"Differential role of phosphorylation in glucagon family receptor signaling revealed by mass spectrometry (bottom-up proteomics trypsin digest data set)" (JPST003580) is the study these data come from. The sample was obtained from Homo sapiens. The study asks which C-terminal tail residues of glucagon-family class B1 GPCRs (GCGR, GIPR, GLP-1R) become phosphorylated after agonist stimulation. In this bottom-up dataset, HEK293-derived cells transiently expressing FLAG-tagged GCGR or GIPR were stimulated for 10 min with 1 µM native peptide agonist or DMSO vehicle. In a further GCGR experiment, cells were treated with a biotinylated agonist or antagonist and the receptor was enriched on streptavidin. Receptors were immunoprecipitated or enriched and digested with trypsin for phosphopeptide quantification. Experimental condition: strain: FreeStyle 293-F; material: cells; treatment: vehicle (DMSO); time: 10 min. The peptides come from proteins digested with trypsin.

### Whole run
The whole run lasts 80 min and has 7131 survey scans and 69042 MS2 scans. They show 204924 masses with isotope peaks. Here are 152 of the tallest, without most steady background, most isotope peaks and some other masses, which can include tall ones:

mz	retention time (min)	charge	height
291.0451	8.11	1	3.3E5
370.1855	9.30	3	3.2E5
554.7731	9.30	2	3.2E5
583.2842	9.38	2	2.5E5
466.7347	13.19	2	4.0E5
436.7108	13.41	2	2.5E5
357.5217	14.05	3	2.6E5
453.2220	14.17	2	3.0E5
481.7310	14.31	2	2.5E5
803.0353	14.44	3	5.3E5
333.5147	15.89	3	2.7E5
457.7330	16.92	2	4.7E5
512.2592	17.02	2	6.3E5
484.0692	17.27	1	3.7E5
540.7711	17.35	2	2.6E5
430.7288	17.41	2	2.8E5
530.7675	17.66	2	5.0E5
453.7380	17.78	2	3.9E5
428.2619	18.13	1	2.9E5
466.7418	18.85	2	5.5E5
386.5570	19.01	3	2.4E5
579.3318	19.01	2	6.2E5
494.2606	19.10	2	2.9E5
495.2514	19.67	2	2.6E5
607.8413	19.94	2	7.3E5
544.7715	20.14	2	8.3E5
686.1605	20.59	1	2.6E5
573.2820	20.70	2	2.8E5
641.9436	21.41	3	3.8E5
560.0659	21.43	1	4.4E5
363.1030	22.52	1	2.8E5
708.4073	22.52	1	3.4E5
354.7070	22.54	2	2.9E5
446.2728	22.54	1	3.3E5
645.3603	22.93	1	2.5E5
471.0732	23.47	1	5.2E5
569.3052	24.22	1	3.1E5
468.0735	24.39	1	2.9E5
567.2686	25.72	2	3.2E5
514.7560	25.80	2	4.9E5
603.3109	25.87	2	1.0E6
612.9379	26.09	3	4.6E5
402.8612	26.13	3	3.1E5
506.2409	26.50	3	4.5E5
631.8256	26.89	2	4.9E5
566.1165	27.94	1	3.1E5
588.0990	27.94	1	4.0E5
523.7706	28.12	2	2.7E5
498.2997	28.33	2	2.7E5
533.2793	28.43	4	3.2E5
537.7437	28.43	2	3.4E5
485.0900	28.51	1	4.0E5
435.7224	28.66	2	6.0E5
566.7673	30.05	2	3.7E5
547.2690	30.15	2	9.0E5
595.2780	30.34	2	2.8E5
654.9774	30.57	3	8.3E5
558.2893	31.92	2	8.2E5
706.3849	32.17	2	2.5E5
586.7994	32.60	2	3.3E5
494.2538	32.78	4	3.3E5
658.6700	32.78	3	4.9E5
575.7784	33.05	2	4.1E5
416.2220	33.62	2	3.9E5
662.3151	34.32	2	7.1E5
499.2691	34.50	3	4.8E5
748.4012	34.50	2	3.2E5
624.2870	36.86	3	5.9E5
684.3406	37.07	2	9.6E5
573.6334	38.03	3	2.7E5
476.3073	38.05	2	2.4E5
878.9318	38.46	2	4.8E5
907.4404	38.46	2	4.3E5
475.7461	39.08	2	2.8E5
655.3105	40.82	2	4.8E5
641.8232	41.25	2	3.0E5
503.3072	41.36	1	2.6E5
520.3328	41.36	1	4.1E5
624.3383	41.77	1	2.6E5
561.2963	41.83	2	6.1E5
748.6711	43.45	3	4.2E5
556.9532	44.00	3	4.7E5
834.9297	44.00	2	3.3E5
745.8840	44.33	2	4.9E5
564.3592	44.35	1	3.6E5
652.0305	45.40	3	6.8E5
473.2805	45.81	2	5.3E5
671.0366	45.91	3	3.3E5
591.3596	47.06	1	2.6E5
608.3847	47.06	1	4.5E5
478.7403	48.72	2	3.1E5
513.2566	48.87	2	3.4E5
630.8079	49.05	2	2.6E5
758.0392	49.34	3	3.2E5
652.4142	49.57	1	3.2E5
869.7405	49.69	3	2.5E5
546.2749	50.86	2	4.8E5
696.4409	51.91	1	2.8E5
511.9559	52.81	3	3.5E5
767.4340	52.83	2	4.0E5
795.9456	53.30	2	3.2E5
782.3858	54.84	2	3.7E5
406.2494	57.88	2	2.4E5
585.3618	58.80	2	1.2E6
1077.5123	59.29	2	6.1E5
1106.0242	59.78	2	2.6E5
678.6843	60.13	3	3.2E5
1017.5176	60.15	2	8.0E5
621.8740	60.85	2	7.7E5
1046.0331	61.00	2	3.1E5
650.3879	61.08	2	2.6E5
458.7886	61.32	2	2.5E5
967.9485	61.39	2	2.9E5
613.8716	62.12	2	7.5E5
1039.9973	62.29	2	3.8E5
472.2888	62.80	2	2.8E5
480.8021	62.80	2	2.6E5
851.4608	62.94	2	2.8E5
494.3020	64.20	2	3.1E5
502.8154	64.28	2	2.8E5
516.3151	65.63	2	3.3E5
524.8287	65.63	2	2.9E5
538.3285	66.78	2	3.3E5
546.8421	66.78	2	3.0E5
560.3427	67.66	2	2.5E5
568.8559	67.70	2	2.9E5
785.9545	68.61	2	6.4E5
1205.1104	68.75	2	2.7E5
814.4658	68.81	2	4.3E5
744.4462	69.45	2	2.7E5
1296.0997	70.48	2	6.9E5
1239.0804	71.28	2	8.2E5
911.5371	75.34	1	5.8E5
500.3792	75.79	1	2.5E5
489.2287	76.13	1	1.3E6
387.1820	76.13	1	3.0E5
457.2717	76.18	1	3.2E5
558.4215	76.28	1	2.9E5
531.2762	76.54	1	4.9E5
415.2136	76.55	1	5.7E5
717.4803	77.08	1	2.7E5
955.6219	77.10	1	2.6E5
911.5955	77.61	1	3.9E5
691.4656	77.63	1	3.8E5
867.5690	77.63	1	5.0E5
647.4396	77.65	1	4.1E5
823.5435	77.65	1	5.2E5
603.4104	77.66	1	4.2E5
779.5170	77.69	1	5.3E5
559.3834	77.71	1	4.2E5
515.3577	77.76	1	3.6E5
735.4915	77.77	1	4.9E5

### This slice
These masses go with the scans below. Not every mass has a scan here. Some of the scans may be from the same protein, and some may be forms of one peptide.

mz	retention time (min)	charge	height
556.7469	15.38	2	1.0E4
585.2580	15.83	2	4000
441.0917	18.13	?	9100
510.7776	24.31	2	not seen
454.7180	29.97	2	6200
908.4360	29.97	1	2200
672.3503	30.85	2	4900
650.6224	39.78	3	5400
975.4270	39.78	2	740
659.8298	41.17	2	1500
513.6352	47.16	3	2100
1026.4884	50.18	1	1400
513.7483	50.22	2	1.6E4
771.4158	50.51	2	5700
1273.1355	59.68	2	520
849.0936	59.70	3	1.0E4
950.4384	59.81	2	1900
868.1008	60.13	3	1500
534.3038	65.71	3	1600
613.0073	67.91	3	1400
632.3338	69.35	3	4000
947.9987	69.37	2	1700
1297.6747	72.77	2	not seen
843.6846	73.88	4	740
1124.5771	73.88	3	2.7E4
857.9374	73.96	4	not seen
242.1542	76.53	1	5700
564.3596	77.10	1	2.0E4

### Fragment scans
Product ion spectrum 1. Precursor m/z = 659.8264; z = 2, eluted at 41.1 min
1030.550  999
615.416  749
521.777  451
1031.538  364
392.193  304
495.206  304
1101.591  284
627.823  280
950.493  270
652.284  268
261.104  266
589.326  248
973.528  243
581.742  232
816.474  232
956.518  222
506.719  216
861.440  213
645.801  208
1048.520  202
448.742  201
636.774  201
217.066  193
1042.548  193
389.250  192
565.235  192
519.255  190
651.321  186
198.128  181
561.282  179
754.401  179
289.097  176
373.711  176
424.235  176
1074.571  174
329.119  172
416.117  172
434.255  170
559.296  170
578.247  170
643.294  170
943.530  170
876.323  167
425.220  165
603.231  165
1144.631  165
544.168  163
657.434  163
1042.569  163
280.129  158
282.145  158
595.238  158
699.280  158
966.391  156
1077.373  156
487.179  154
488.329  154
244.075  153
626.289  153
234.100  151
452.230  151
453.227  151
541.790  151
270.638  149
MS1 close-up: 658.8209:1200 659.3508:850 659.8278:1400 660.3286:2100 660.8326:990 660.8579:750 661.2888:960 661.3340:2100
Explained peaks: y3 = 389.250, y5 = 615.416, y8 = 973.528, y9 = 1030.550, y10 = 1101.591, b2 = 289.097, a2 = 261.104
Call: (cam)-C(cam)AGNEDIITLR
Est. probability: 90%

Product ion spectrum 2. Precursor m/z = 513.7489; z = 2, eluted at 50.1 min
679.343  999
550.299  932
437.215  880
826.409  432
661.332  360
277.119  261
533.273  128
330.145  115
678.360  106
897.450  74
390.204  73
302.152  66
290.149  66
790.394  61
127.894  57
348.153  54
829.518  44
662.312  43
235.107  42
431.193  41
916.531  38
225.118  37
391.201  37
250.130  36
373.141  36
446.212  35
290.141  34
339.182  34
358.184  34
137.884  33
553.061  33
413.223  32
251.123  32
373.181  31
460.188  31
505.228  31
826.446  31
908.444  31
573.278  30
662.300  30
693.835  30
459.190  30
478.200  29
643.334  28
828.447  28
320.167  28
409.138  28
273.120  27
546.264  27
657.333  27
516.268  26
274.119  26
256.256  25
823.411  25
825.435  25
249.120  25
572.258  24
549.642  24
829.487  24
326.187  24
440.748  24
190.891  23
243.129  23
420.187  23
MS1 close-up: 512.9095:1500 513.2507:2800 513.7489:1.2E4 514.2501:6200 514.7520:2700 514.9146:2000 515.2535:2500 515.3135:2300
Explained peaks: y2 = 290.149, y3 = 437.215, y4 = 550.299, y5 = 679.343, y6 = 826.409, y7 = 897.450, b3 = 348.153, y2-NH3 = 273.120, y3-NH3 = 420.187, y4-NH3 = 533.273, y5-H2O = 661.332, y5-NH3 = 662.312, b3-H2O = 330.145, b4-H2O = 459.190, int. FE = 277.119, int. FEL = 390.204, int. ELFD = 505.228
Call: EAFELFDR
Est. probability: 99%

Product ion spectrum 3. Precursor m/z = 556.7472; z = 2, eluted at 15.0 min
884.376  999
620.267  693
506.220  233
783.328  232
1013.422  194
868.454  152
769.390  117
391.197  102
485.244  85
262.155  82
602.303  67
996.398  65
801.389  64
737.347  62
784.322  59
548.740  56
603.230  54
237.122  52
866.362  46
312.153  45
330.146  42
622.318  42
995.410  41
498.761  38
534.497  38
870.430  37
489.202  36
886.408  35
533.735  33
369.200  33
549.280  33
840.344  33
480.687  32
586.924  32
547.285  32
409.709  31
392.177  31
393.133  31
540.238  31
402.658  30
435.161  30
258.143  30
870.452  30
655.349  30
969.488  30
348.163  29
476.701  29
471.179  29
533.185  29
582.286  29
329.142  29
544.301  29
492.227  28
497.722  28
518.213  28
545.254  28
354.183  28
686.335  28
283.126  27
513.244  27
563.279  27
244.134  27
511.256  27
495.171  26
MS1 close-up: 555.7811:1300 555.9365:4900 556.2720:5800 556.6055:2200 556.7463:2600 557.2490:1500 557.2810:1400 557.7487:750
Explained peaks: y2 = 262.155, y3 = 391.197, y4 = 506.220, y5 = 620.267, y6 = 783.328, y7 = 884.376, y8 = 1013.422, y4-NH3 = 489.202, y5-NH3 = 603.230, y7-H2O = 866.362, y8-H2O = 995.410, y8-NH3 = 996.398, b3-H2O = 312.153
Call: VETYNDESR
Est. probability: 99%

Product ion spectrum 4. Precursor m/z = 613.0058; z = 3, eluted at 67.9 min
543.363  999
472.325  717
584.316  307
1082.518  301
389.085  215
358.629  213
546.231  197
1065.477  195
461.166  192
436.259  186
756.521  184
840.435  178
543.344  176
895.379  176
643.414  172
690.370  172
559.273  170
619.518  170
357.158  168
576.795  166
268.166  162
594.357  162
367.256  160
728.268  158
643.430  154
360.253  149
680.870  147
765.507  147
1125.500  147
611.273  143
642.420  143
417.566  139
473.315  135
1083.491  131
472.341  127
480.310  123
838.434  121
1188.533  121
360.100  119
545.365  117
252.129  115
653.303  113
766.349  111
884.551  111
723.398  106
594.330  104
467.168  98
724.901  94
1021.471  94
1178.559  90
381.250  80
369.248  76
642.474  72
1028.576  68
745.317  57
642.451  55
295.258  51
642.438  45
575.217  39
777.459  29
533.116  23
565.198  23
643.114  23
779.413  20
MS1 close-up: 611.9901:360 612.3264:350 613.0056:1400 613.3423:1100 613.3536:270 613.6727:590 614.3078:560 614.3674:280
Explained peaks: y4 = 472.325, y5 = 543.363, y6 = 642.438, y8 = 884.551, b2 = 268.166, b3 = 381.250, b4 = 480.310, b5 = 594.357, b6 = 723.398, b7 = 838.434, b9 = 1082.518, b9-NH3 = 1065.477, b10-NH3 = 1178.559, int. AIIA = 369.248
Call: (cam)-LPIVNEDDELVAIIAR
Est. probability: 70%

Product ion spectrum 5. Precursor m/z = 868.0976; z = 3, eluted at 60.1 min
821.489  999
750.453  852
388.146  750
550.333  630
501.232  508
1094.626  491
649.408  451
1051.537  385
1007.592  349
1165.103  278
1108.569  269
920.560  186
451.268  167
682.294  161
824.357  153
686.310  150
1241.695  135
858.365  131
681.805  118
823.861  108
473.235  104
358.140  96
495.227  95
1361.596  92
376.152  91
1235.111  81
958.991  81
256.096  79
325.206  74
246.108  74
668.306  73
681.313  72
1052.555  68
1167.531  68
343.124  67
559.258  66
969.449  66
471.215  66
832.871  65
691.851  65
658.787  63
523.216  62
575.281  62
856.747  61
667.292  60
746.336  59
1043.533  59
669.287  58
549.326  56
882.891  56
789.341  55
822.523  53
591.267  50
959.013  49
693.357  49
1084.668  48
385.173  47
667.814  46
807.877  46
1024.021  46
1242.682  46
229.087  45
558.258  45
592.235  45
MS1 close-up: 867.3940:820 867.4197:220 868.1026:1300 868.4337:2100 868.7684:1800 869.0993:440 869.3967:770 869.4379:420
Explained peaks: y3 = 451.268, y4 = 550.333, y5 = 649.408, y5^2 = 325.206, y6 = 750.453, y7 = 821.489, y8 = 920.560, y9 = 1007.592, y10 = 1094.626, y11 = 1241.695, y17^2 = 958.991, y19^2 = 1051.537, y21^2 = 1165.103, b3 = 388.146, b4 = 501.232, b5 = 558.258, b6 = 686.310, b8 = 858.365, b12 = 1361.596, b12^2 = 681.313, b2-H2O = 256.096, b6-H2O = 668.306, b6-NH3 = 669.287, b11-NH3^2 = 591.267, b13-NH3^2 = 746.336, b14-H2O^2 = 789.341, b15-H2O^2 = 832.871, b16-NH3^2 = 882.891, a2 = 246.108, a4 = 473.235, int. GQGD = 358.140, int. PDY = 376.152
Call: (cam)-SENLGQGDKPDYFSSVATVVYLR
Est. probability: 75%

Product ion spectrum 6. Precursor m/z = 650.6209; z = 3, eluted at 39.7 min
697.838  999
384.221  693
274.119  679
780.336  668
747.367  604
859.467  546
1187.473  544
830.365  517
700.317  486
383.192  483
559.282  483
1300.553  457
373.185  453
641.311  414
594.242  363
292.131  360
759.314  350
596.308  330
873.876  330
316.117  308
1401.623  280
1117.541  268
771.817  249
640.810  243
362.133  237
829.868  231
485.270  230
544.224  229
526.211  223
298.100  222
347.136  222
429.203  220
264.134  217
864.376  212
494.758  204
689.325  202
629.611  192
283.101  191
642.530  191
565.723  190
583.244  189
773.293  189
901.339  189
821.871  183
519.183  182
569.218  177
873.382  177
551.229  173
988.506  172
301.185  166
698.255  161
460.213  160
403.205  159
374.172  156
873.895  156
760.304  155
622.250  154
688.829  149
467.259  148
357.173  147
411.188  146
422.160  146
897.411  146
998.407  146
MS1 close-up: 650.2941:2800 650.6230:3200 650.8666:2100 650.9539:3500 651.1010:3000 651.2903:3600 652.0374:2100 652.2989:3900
Explained peaks: y5 = 622.250, y6 = 759.314, y9^2 = 565.723, y10 = 1187.473, y10^2 = 594.242, y11 = 1300.553, y12^2 = 700.317, y13^2 = 780.336, y14^2 = 829.868, y15^2 = 873.382, b2 = 292.131, b4 = 551.229, y8-NH3 = 998.407, y13-NH3^2 = 771.817, y15-H2O^2 = 864.376, b2-H2O = 274.119, b3-H2O = 373.185, a2 = 264.134, int. DEA = 316.117, int. SVC(cam) = 347.136, y15^2 13C = 873.876
Call: (cam)-FSVC(cam)VLGDQQHC(cam)DEAK
Est. probability: 85%

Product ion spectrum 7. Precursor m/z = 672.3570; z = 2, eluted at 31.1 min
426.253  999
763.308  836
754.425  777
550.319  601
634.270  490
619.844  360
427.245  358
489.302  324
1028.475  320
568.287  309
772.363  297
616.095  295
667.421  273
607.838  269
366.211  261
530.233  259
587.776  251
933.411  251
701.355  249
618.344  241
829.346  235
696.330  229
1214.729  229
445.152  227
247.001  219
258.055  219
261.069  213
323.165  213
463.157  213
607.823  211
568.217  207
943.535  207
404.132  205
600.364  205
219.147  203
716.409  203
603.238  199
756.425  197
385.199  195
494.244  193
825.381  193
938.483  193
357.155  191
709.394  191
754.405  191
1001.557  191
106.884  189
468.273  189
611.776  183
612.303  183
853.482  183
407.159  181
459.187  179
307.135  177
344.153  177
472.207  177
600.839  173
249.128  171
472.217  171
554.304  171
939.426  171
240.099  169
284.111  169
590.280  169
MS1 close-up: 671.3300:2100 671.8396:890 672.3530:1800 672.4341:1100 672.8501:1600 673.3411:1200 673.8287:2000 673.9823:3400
Explained peaks: y4 = 426.253, y6 = 667.421, b4 = 463.157, b4-H2O = 445.152, b7-H2O = 772.363
Call: (cam)-SC(cam)GTLTLKPPGR
Est. probability: 30%

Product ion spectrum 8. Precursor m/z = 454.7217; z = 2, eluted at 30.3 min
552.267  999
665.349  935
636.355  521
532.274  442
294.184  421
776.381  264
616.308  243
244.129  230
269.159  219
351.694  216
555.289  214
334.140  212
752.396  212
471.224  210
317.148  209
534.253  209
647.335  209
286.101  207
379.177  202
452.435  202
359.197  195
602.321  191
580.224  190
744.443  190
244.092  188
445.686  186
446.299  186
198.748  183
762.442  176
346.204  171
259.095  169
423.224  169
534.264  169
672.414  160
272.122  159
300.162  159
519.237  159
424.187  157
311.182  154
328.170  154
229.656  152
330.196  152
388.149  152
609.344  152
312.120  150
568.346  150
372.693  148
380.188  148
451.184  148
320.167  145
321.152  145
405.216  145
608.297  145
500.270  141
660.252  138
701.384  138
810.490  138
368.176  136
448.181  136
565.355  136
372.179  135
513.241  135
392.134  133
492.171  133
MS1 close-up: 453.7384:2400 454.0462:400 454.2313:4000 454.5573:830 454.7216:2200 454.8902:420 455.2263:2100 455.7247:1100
Explained peaks: y2 = 294.184, y3 = 423.224, y4 = 552.267, y5 = 665.349, b2 = 244.092, y3-H2O = 405.216, y4-H2O = 534.253, y5-H2O = 647.335, y6-NH3 = 776.381, int. LEE = 372.179
Call: DQLEEFK
Est. probability: 95%

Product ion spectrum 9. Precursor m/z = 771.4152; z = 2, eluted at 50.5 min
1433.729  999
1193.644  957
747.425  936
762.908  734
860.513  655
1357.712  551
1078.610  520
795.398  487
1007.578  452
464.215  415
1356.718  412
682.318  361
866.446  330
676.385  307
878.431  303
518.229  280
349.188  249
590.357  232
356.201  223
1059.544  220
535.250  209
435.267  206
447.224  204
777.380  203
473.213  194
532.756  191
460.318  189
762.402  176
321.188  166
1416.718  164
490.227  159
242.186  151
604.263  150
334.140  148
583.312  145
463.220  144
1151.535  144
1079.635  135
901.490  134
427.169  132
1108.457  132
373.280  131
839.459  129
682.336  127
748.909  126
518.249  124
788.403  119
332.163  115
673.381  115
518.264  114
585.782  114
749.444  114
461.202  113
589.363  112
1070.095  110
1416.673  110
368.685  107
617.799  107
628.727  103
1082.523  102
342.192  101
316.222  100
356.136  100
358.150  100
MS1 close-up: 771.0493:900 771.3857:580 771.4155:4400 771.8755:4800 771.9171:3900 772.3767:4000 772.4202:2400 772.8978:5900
Explained peaks: y3 = 373.280, y4 = 460.318, y5 = 589.363, y6 = 676.385, y7 = 747.425, y8 = 860.513, y9 = 1007.578, y10 = 1078.610, y11 = 1193.644, y12 = 1356.718, b2 = 349.188, b3 = 464.215, b4 = 535.250, b5 = 682.318, b6 = 795.398, b7 = 866.446, b9 = 1082.523, y2-H2O = 242.186, b2-NH3 = 332.163, b4-NH3 = 518.229, b6-H2O = 777.380, b9-H2O^2 = 532.756, b10-H2O = 1151.535, a2 = 321.188, precursor-H2O^2 = 762.402, precursor-NH3^2 = 762.908, int. DAF = 334.140, int. DAFL = 447.224, y12 13C = 1357.712
Call: (cam)-KYDAFLASESLIK
Est. probability: 90%

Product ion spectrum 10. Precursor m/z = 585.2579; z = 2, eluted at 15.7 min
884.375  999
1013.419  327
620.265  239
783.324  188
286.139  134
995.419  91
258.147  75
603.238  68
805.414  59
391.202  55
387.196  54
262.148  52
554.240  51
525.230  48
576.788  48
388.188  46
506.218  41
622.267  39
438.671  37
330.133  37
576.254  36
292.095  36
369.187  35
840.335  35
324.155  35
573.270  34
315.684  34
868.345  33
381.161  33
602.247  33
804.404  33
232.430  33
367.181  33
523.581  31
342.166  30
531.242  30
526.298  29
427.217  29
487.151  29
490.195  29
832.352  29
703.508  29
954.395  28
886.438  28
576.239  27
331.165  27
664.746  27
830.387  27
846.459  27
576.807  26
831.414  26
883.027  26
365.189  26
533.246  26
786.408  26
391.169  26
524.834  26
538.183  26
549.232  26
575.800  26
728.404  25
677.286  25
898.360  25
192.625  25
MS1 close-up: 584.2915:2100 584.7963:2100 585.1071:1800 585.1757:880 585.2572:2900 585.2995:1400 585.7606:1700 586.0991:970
Relative to scan 3, the neutral mass is about 57.02 Da heavier. Recurring here: that scan's y2, y4, y5, y6, y7 and y8.
Explained peaks: y2 = 262.148, y4 = 506.218, y5 = 620.265, y6 = 783.324, y7 = 884.375, y8 = 1013.419, b2 = 286.139, y5-H2O = 602.247, y5-NH3 = 603.238, y8-H2O = 995.419, a2 = 258.147, precursor-H2O^2 = 576.254
Call: (cam)-VETYNDESR
Est. probability: 80%

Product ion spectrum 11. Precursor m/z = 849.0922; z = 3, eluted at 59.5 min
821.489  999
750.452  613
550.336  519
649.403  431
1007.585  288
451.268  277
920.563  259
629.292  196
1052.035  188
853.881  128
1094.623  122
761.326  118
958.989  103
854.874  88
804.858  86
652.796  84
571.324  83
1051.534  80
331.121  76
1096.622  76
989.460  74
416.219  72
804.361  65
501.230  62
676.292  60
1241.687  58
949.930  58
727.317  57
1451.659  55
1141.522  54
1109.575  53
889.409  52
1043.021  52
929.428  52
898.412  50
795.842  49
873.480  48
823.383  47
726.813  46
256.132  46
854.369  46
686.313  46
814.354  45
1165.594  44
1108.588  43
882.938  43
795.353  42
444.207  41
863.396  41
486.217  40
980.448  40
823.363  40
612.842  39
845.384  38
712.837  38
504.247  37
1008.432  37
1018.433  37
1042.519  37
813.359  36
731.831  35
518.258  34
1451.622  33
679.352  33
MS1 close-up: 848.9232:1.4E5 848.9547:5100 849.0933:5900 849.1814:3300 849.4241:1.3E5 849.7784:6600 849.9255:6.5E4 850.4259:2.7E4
Explained peaks: y3 = 451.268, y4 = 550.336, y5 = 649.403, y6 = 750.452, y7 = 821.489, y8 = 920.563, y9 = 1007.585, y10 = 1094.623, y11 = 1241.687, y17^2 = 958.989, y19^2 = 1051.534, b3 = 331.121, b4 = 444.207, b5 = 501.230, b6 = 629.292, b7 = 686.313, b9 = 929.428, b11 = 1141.522, b12^2 = 652.796, b13 = 1451.659, b15^2 = 813.359, b17^2 = 898.412, y11-NH3^2 = 612.842, y19-H2O^2 = 1042.519, y19-NH3^2 = 1043.021, b14-NH3^2 = 761.326, b15-H2O^2 = 804.361, b15-NH3^2 = 804.858, b16-H2O^2 = 853.881, b16-NH3^2 = 854.369, b17-H2O^2 = 889.409, b19-H2O^2 = 989.460, int. KPDY = 504.247, b16-NH3^2 13C = 854.874, y19^2 13C = 1052.035
Call: SENLGQGDKPDYFSSVATVVYLR
Est. probability: 99%

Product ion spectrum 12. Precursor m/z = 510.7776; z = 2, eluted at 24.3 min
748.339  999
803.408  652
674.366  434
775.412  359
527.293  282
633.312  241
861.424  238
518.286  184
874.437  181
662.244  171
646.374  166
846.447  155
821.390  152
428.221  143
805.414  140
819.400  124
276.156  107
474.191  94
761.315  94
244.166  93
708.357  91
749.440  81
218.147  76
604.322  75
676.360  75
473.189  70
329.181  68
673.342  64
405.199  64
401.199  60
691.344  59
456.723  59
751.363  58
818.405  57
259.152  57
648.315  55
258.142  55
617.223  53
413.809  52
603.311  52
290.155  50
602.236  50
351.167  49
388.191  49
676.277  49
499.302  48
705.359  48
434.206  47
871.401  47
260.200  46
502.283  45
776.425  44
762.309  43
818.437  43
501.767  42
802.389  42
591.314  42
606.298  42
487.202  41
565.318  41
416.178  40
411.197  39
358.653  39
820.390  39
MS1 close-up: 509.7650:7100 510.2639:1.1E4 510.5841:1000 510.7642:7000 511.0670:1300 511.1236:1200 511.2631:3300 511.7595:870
Explained peaks: y2 = 218.147, y6 = 708.357, b3 = 428.221, b4 = 527.293, b5 = 674.366, b6 = 803.408, b7 = 874.437, y3-H2O = 329.181, y7-H2O = 846.447, b3-NH3 = 411.197, a6 = 775.412, precursor-H2O^2 = 501.767
Call: (cam)-VRDVFEAK
Est. probability: 65%

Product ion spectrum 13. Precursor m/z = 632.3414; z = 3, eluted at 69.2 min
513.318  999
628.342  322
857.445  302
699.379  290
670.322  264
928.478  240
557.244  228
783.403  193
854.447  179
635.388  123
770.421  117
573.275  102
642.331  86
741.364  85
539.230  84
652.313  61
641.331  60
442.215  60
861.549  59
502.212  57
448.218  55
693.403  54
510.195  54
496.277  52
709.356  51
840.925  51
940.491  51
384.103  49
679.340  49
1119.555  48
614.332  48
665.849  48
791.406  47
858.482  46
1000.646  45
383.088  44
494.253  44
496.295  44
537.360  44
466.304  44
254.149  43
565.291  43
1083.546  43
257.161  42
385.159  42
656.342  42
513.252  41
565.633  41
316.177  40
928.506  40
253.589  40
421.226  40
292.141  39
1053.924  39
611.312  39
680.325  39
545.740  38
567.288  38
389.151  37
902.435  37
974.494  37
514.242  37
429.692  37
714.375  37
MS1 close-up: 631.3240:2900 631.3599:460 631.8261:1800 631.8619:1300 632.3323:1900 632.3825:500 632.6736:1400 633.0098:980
Explained peaks: y4 = 513.318, y4^2 = 257.161, y5 = 628.342, y6 = 699.379, y7 = 770.421, y8 = 857.445, y9 = 928.478, b5 = 466.304, b7 = 741.364, b8 = 854.447, y4-NH3 = 496.295, y5-NH3 = 611.312, int. LC(cam)D = 389.151, int. PALC(cam) = 442.215, int. PALC(cam)D = 557.244, int. PALC(cam)DL = 670.322
Call: ALPALC(cam)DLLASAADPQIR
Est. probability: 99%

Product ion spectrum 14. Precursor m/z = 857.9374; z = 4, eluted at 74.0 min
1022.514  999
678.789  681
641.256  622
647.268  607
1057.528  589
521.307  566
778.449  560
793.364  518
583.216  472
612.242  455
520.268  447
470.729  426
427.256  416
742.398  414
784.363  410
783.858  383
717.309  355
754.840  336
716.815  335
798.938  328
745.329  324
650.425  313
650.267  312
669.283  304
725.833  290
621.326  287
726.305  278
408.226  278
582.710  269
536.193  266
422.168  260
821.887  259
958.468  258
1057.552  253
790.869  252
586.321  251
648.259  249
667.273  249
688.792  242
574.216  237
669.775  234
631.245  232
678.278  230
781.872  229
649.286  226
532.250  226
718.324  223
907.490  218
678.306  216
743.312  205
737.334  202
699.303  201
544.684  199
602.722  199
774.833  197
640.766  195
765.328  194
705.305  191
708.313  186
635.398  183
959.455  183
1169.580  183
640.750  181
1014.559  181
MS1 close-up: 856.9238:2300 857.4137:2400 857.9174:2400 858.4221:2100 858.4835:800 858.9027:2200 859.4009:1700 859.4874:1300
Explained peaks: y3 = 408.226, y4 = 521.307, y7 = 778.449, y8 = 907.490, y9 = 1022.514, y10 = 1169.580, b9 = 958.468, b10 = 1057.528, b12^2 = 621.326, b14^2 = 742.398, b15^2 = 798.938, b9-H2O^2 = 470.729, b10-H2O^2 = 520.268, b20-NH3^2 = 1057.552, int. NSGY = 422.168, int. IALE = 427.256
Call: (cam)-KPPTFGDASVIALELLNSGYEFDEGSIIFNK
Est. probability: 25%

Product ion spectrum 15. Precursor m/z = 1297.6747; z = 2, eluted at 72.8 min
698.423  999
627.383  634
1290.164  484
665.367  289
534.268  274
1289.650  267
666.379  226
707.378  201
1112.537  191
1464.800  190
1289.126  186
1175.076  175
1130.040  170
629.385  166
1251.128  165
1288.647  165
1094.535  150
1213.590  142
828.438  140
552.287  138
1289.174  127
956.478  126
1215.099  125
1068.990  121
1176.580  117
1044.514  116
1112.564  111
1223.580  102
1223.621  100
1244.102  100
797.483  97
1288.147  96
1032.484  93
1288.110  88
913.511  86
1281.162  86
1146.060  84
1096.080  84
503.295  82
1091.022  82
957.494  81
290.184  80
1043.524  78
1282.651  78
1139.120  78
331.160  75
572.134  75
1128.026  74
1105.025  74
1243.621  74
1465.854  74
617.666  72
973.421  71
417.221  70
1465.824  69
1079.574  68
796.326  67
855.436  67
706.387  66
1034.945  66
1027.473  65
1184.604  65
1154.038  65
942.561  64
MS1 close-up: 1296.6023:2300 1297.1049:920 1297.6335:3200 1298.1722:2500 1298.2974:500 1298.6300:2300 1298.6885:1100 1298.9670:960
Explained peaks: y5 = 627.383, y6 = 698.423, y7 = 797.483, y13 = 1464.800, b4 = 552.287, b5 = 665.367, b6 = 828.438, b7 = 956.478, b8 = 1043.524, b4-H2O = 534.268, b9-H2O = 1112.537, a2 = 290.184, precursor-NH3^2 = 1289.174
Call: (cam)-LFSFLYQSSPDQVIDVAPELLR
Est. probability: 40%

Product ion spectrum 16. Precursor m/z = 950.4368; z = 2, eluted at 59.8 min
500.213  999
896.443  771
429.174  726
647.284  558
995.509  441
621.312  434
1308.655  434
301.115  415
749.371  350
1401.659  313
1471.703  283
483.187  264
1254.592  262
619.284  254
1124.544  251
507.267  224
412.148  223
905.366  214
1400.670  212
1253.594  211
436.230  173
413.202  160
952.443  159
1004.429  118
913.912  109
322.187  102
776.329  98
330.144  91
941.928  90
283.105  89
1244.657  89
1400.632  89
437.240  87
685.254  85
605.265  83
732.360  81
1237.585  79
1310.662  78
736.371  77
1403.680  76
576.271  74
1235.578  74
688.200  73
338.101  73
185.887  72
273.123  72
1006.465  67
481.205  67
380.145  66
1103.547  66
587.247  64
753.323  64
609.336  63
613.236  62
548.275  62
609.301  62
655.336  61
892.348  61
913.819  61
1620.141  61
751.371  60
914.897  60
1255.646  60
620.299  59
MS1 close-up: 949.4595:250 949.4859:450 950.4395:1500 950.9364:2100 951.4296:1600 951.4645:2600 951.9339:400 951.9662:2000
Explained peaks: y2 = 322.187, y3 = 436.230, y4 = 507.267, y5 = 621.312, y6 = 749.371, y7 = 896.443, y8 = 995.509, y9 = 1124.544, y10 = 1253.594, y11 = 1400.670, y12 = 1471.703, b2 = 301.115, b3 = 429.174, b4 = 500.213, b5 = 647.284, b6 = 776.329, b7 = 905.366, b8 = 1004.429, y10-H2O = 1235.578, b2-H2O = 283.105, b3-NH3 = 412.148, b4-NH3 = 483.187, a2 = 273.123, a5 = 619.284, precursor-NH3^2 = 941.928, y10 13C = 1254.592
Call: (cam)-NEQAFEEVFQNANFR
Est. probability: 70%

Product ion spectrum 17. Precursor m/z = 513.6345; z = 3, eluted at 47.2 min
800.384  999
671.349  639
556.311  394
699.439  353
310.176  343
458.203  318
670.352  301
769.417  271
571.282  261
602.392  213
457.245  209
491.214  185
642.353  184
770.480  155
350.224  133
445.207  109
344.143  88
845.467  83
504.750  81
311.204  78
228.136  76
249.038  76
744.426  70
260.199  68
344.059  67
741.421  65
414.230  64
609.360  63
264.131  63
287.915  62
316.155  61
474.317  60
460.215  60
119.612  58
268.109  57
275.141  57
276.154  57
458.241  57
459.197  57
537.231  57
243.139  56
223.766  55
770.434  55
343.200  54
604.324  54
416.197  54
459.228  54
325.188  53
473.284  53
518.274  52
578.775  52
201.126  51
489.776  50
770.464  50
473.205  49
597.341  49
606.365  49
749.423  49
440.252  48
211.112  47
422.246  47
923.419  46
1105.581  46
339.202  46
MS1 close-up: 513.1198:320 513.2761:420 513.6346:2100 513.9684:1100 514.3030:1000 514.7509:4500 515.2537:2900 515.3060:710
Explained peaks: y2 = 260.199, y6 = 602.392, y7 = 699.439, y7^2 = 350.224, y8 = 770.480, b3 = 458.203, b4 = 571.282, b5 = 670.352, b6 = 769.417, a5 = 642.353, a6 = 741.421, int. VAPA = 339.202, int. AGIT = 343.200, int. PAGIT = 440.252
Call: (cam)-REDLVVAPAGITLK
Est. probability: 65%

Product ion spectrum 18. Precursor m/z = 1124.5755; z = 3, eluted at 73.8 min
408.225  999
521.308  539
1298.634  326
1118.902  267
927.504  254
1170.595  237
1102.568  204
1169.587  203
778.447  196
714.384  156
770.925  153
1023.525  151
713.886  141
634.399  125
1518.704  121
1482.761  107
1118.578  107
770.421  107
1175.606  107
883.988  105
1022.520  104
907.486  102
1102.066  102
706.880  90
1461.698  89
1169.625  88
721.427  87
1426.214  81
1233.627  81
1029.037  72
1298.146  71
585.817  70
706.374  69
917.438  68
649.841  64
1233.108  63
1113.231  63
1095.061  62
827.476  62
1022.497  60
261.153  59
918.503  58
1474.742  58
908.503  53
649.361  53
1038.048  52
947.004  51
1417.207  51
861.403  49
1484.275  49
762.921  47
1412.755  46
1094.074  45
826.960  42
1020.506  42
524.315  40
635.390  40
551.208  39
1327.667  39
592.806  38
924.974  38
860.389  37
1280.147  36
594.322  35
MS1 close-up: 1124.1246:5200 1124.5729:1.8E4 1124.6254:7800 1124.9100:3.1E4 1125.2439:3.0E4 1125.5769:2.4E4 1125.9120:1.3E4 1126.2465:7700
Explained peaks: y2 = 261.153, y3 = 408.225, y4 = 521.308, y5 = 634.399, y6 = 721.427, y7 = 778.447, y8 = 907.486, y9 = 1022.520, y10 = 1169.587, y11 = 1298.634, y12 = 1461.698, y13 = 1518.704, y15^2 = 860.389, y27^2 = 1474.742, b13^2 = 649.361, b14^2 = 713.886, b15^2 = 770.421, b16^2 = 826.960, b17^2 = 883.988, b18^2 = 927.504, b21^2 = 1102.066, b22^2 = 1175.606, b23^2 = 1233.108, b27^2 = 1426.214, b28^2 = 1482.761, b18-H2O^2 = 918.503, b19-H2O^2 = 947.004, b20-NH3^2 = 1029.037, b27-H2O^2 = 1417.207, precursor-H2O^3 = 1118.578, precursor-NH3^3 = 1118.902, b14^2 13C = 714.384, b15^2 13C = 770.925, b21^2 13C = 1102.568, y10 13C = 1170.595
Call: KPPTFGDASVIALELLNSGYEFDEGSIIFNK
Est. probability: 99%

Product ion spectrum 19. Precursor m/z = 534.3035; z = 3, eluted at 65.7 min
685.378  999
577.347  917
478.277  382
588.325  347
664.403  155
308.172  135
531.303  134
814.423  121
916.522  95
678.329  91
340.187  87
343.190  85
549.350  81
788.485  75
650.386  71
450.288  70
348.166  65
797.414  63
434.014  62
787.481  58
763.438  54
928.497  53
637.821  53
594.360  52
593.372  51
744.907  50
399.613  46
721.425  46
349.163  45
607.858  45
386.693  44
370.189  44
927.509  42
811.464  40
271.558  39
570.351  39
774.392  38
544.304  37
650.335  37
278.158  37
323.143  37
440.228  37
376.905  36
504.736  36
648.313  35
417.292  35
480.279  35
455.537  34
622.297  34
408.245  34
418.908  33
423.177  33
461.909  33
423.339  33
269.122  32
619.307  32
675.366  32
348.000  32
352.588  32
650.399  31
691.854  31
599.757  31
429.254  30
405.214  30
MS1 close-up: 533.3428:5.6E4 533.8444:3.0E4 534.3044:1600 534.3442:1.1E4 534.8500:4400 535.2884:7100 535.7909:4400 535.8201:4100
Explained peaks: y4 = 531.303, y5 = 588.325, y6 = 685.378, y6^2 = 343.190, y7 = 814.423, y8 = 927.509, b2 = 308.172, b4 = 478.277, b5 = 577.347, b7 = 787.481, b8 = 916.522, a5 = 549.350, int. PLE = 340.187
Call: (cam)-HLGLVPLEPGGWLR
Est. probability: 50%
Competing matches: H(cam)LGLVPLEPGGWLR (20%)
The site of the modification is ambiguous.

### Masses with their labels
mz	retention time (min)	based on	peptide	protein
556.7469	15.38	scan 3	VETYNDESR	RPA1
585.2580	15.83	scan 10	(cam)-VETYNDESR (uncertain)	RPA1, if the peptide is right
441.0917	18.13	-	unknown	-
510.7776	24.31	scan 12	(cam)-VRDVFEAK (uncertain)	IMPDH2, if the peptide is right
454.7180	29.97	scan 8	DQLEEFK	MYL6B (or a close relative)
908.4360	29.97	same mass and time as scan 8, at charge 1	DQLEEFK	MYL6B (or a close relative)
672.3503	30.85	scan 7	(cam)-SC(cam)GTLTLKPPGR (only a guess)	IPO4, if the peptide is right
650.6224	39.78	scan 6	(cam)-FSVC(cam)VLGDQQHC(cam)DEAK	RPL10A
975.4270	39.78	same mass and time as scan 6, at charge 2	(cam)-FSVC(cam)VLGDQQHC(cam)DEAK	RPL10A
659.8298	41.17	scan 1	(cam)-C(cam)AGNEDIITLR	PCNA
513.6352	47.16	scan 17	(cam)-REDLVVAPAGITLK (uncertain)	IMPDH2, if the peptide is right
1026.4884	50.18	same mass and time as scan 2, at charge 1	EAFELFDR	MYL6B
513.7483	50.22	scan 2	EAFELFDR	MYL6B
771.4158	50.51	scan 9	(cam)-KYDAFLASESLIK	RPL10A
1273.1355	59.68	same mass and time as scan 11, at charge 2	SENLGQGDKPDYFSSVATVVYLR	RPA1
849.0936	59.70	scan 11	SENLGQGDKPDYFSSVATVVYLR	RPA1
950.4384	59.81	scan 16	(cam)-NEQAFEEVFQNANFR (uncertain)	RPA1, if the peptide is right
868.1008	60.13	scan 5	(cam)-SENLGQGDKPDYFSSVATVVYLR (uncertain)	RPA1, if the peptide is right
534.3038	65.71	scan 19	(cam)-HLGLVPLEPGGWLR (uncertain)	IRS4, if the peptide is right
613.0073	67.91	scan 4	(cam)-LPIVNEDDELVAIIAR (uncertain)	IMPDH2, if the peptide is right
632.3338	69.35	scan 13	ALPALC(cam)DLLASAADPQIR	IPO4
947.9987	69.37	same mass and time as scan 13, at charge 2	ALPALC(cam)DLLASAADPQIR	IPO4
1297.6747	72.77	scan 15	(cam)-LFSFLYQSSPDQVIDVAPELLR (only a guess)	IPO4, if the peptide is right
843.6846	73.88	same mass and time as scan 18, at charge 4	KPPTFGDASVIALELLNSGYEFDEGSIIFNK	ATP5F1C
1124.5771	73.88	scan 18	KPPTFGDASVIALELLNSGYEFDEGSIIFNK	ATP5F1C
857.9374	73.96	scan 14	(cam)-KPPTFGDASVIALELLNSGYEFDEGSIIFNK (only a guess)	ATP5F1C, if the peptide is right
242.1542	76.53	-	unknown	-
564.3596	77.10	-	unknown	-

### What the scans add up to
- Scans 2 and 8: 2 peptides of Myosin light chain 6B (MYL6B, P14649). These scans cover residues 64-78 of its 208 residues. 1 of the peptides could also come from a close relative.
- Scans 3 and 11: 2 peptides of Replication protein A 70 kDa DNA-binding subunit (RPA1, P27694). These scans cover residues 450-472 and 578-586 of its 616 residues. Scans 5, 10 and 16 may belong here too.
- Scans 6 and 9: 2 peptides of Large ribosomal subunit protein uL1 (RPL10A, P62906). These scans cover residues 63-78 and 106-118 of its 217 residues.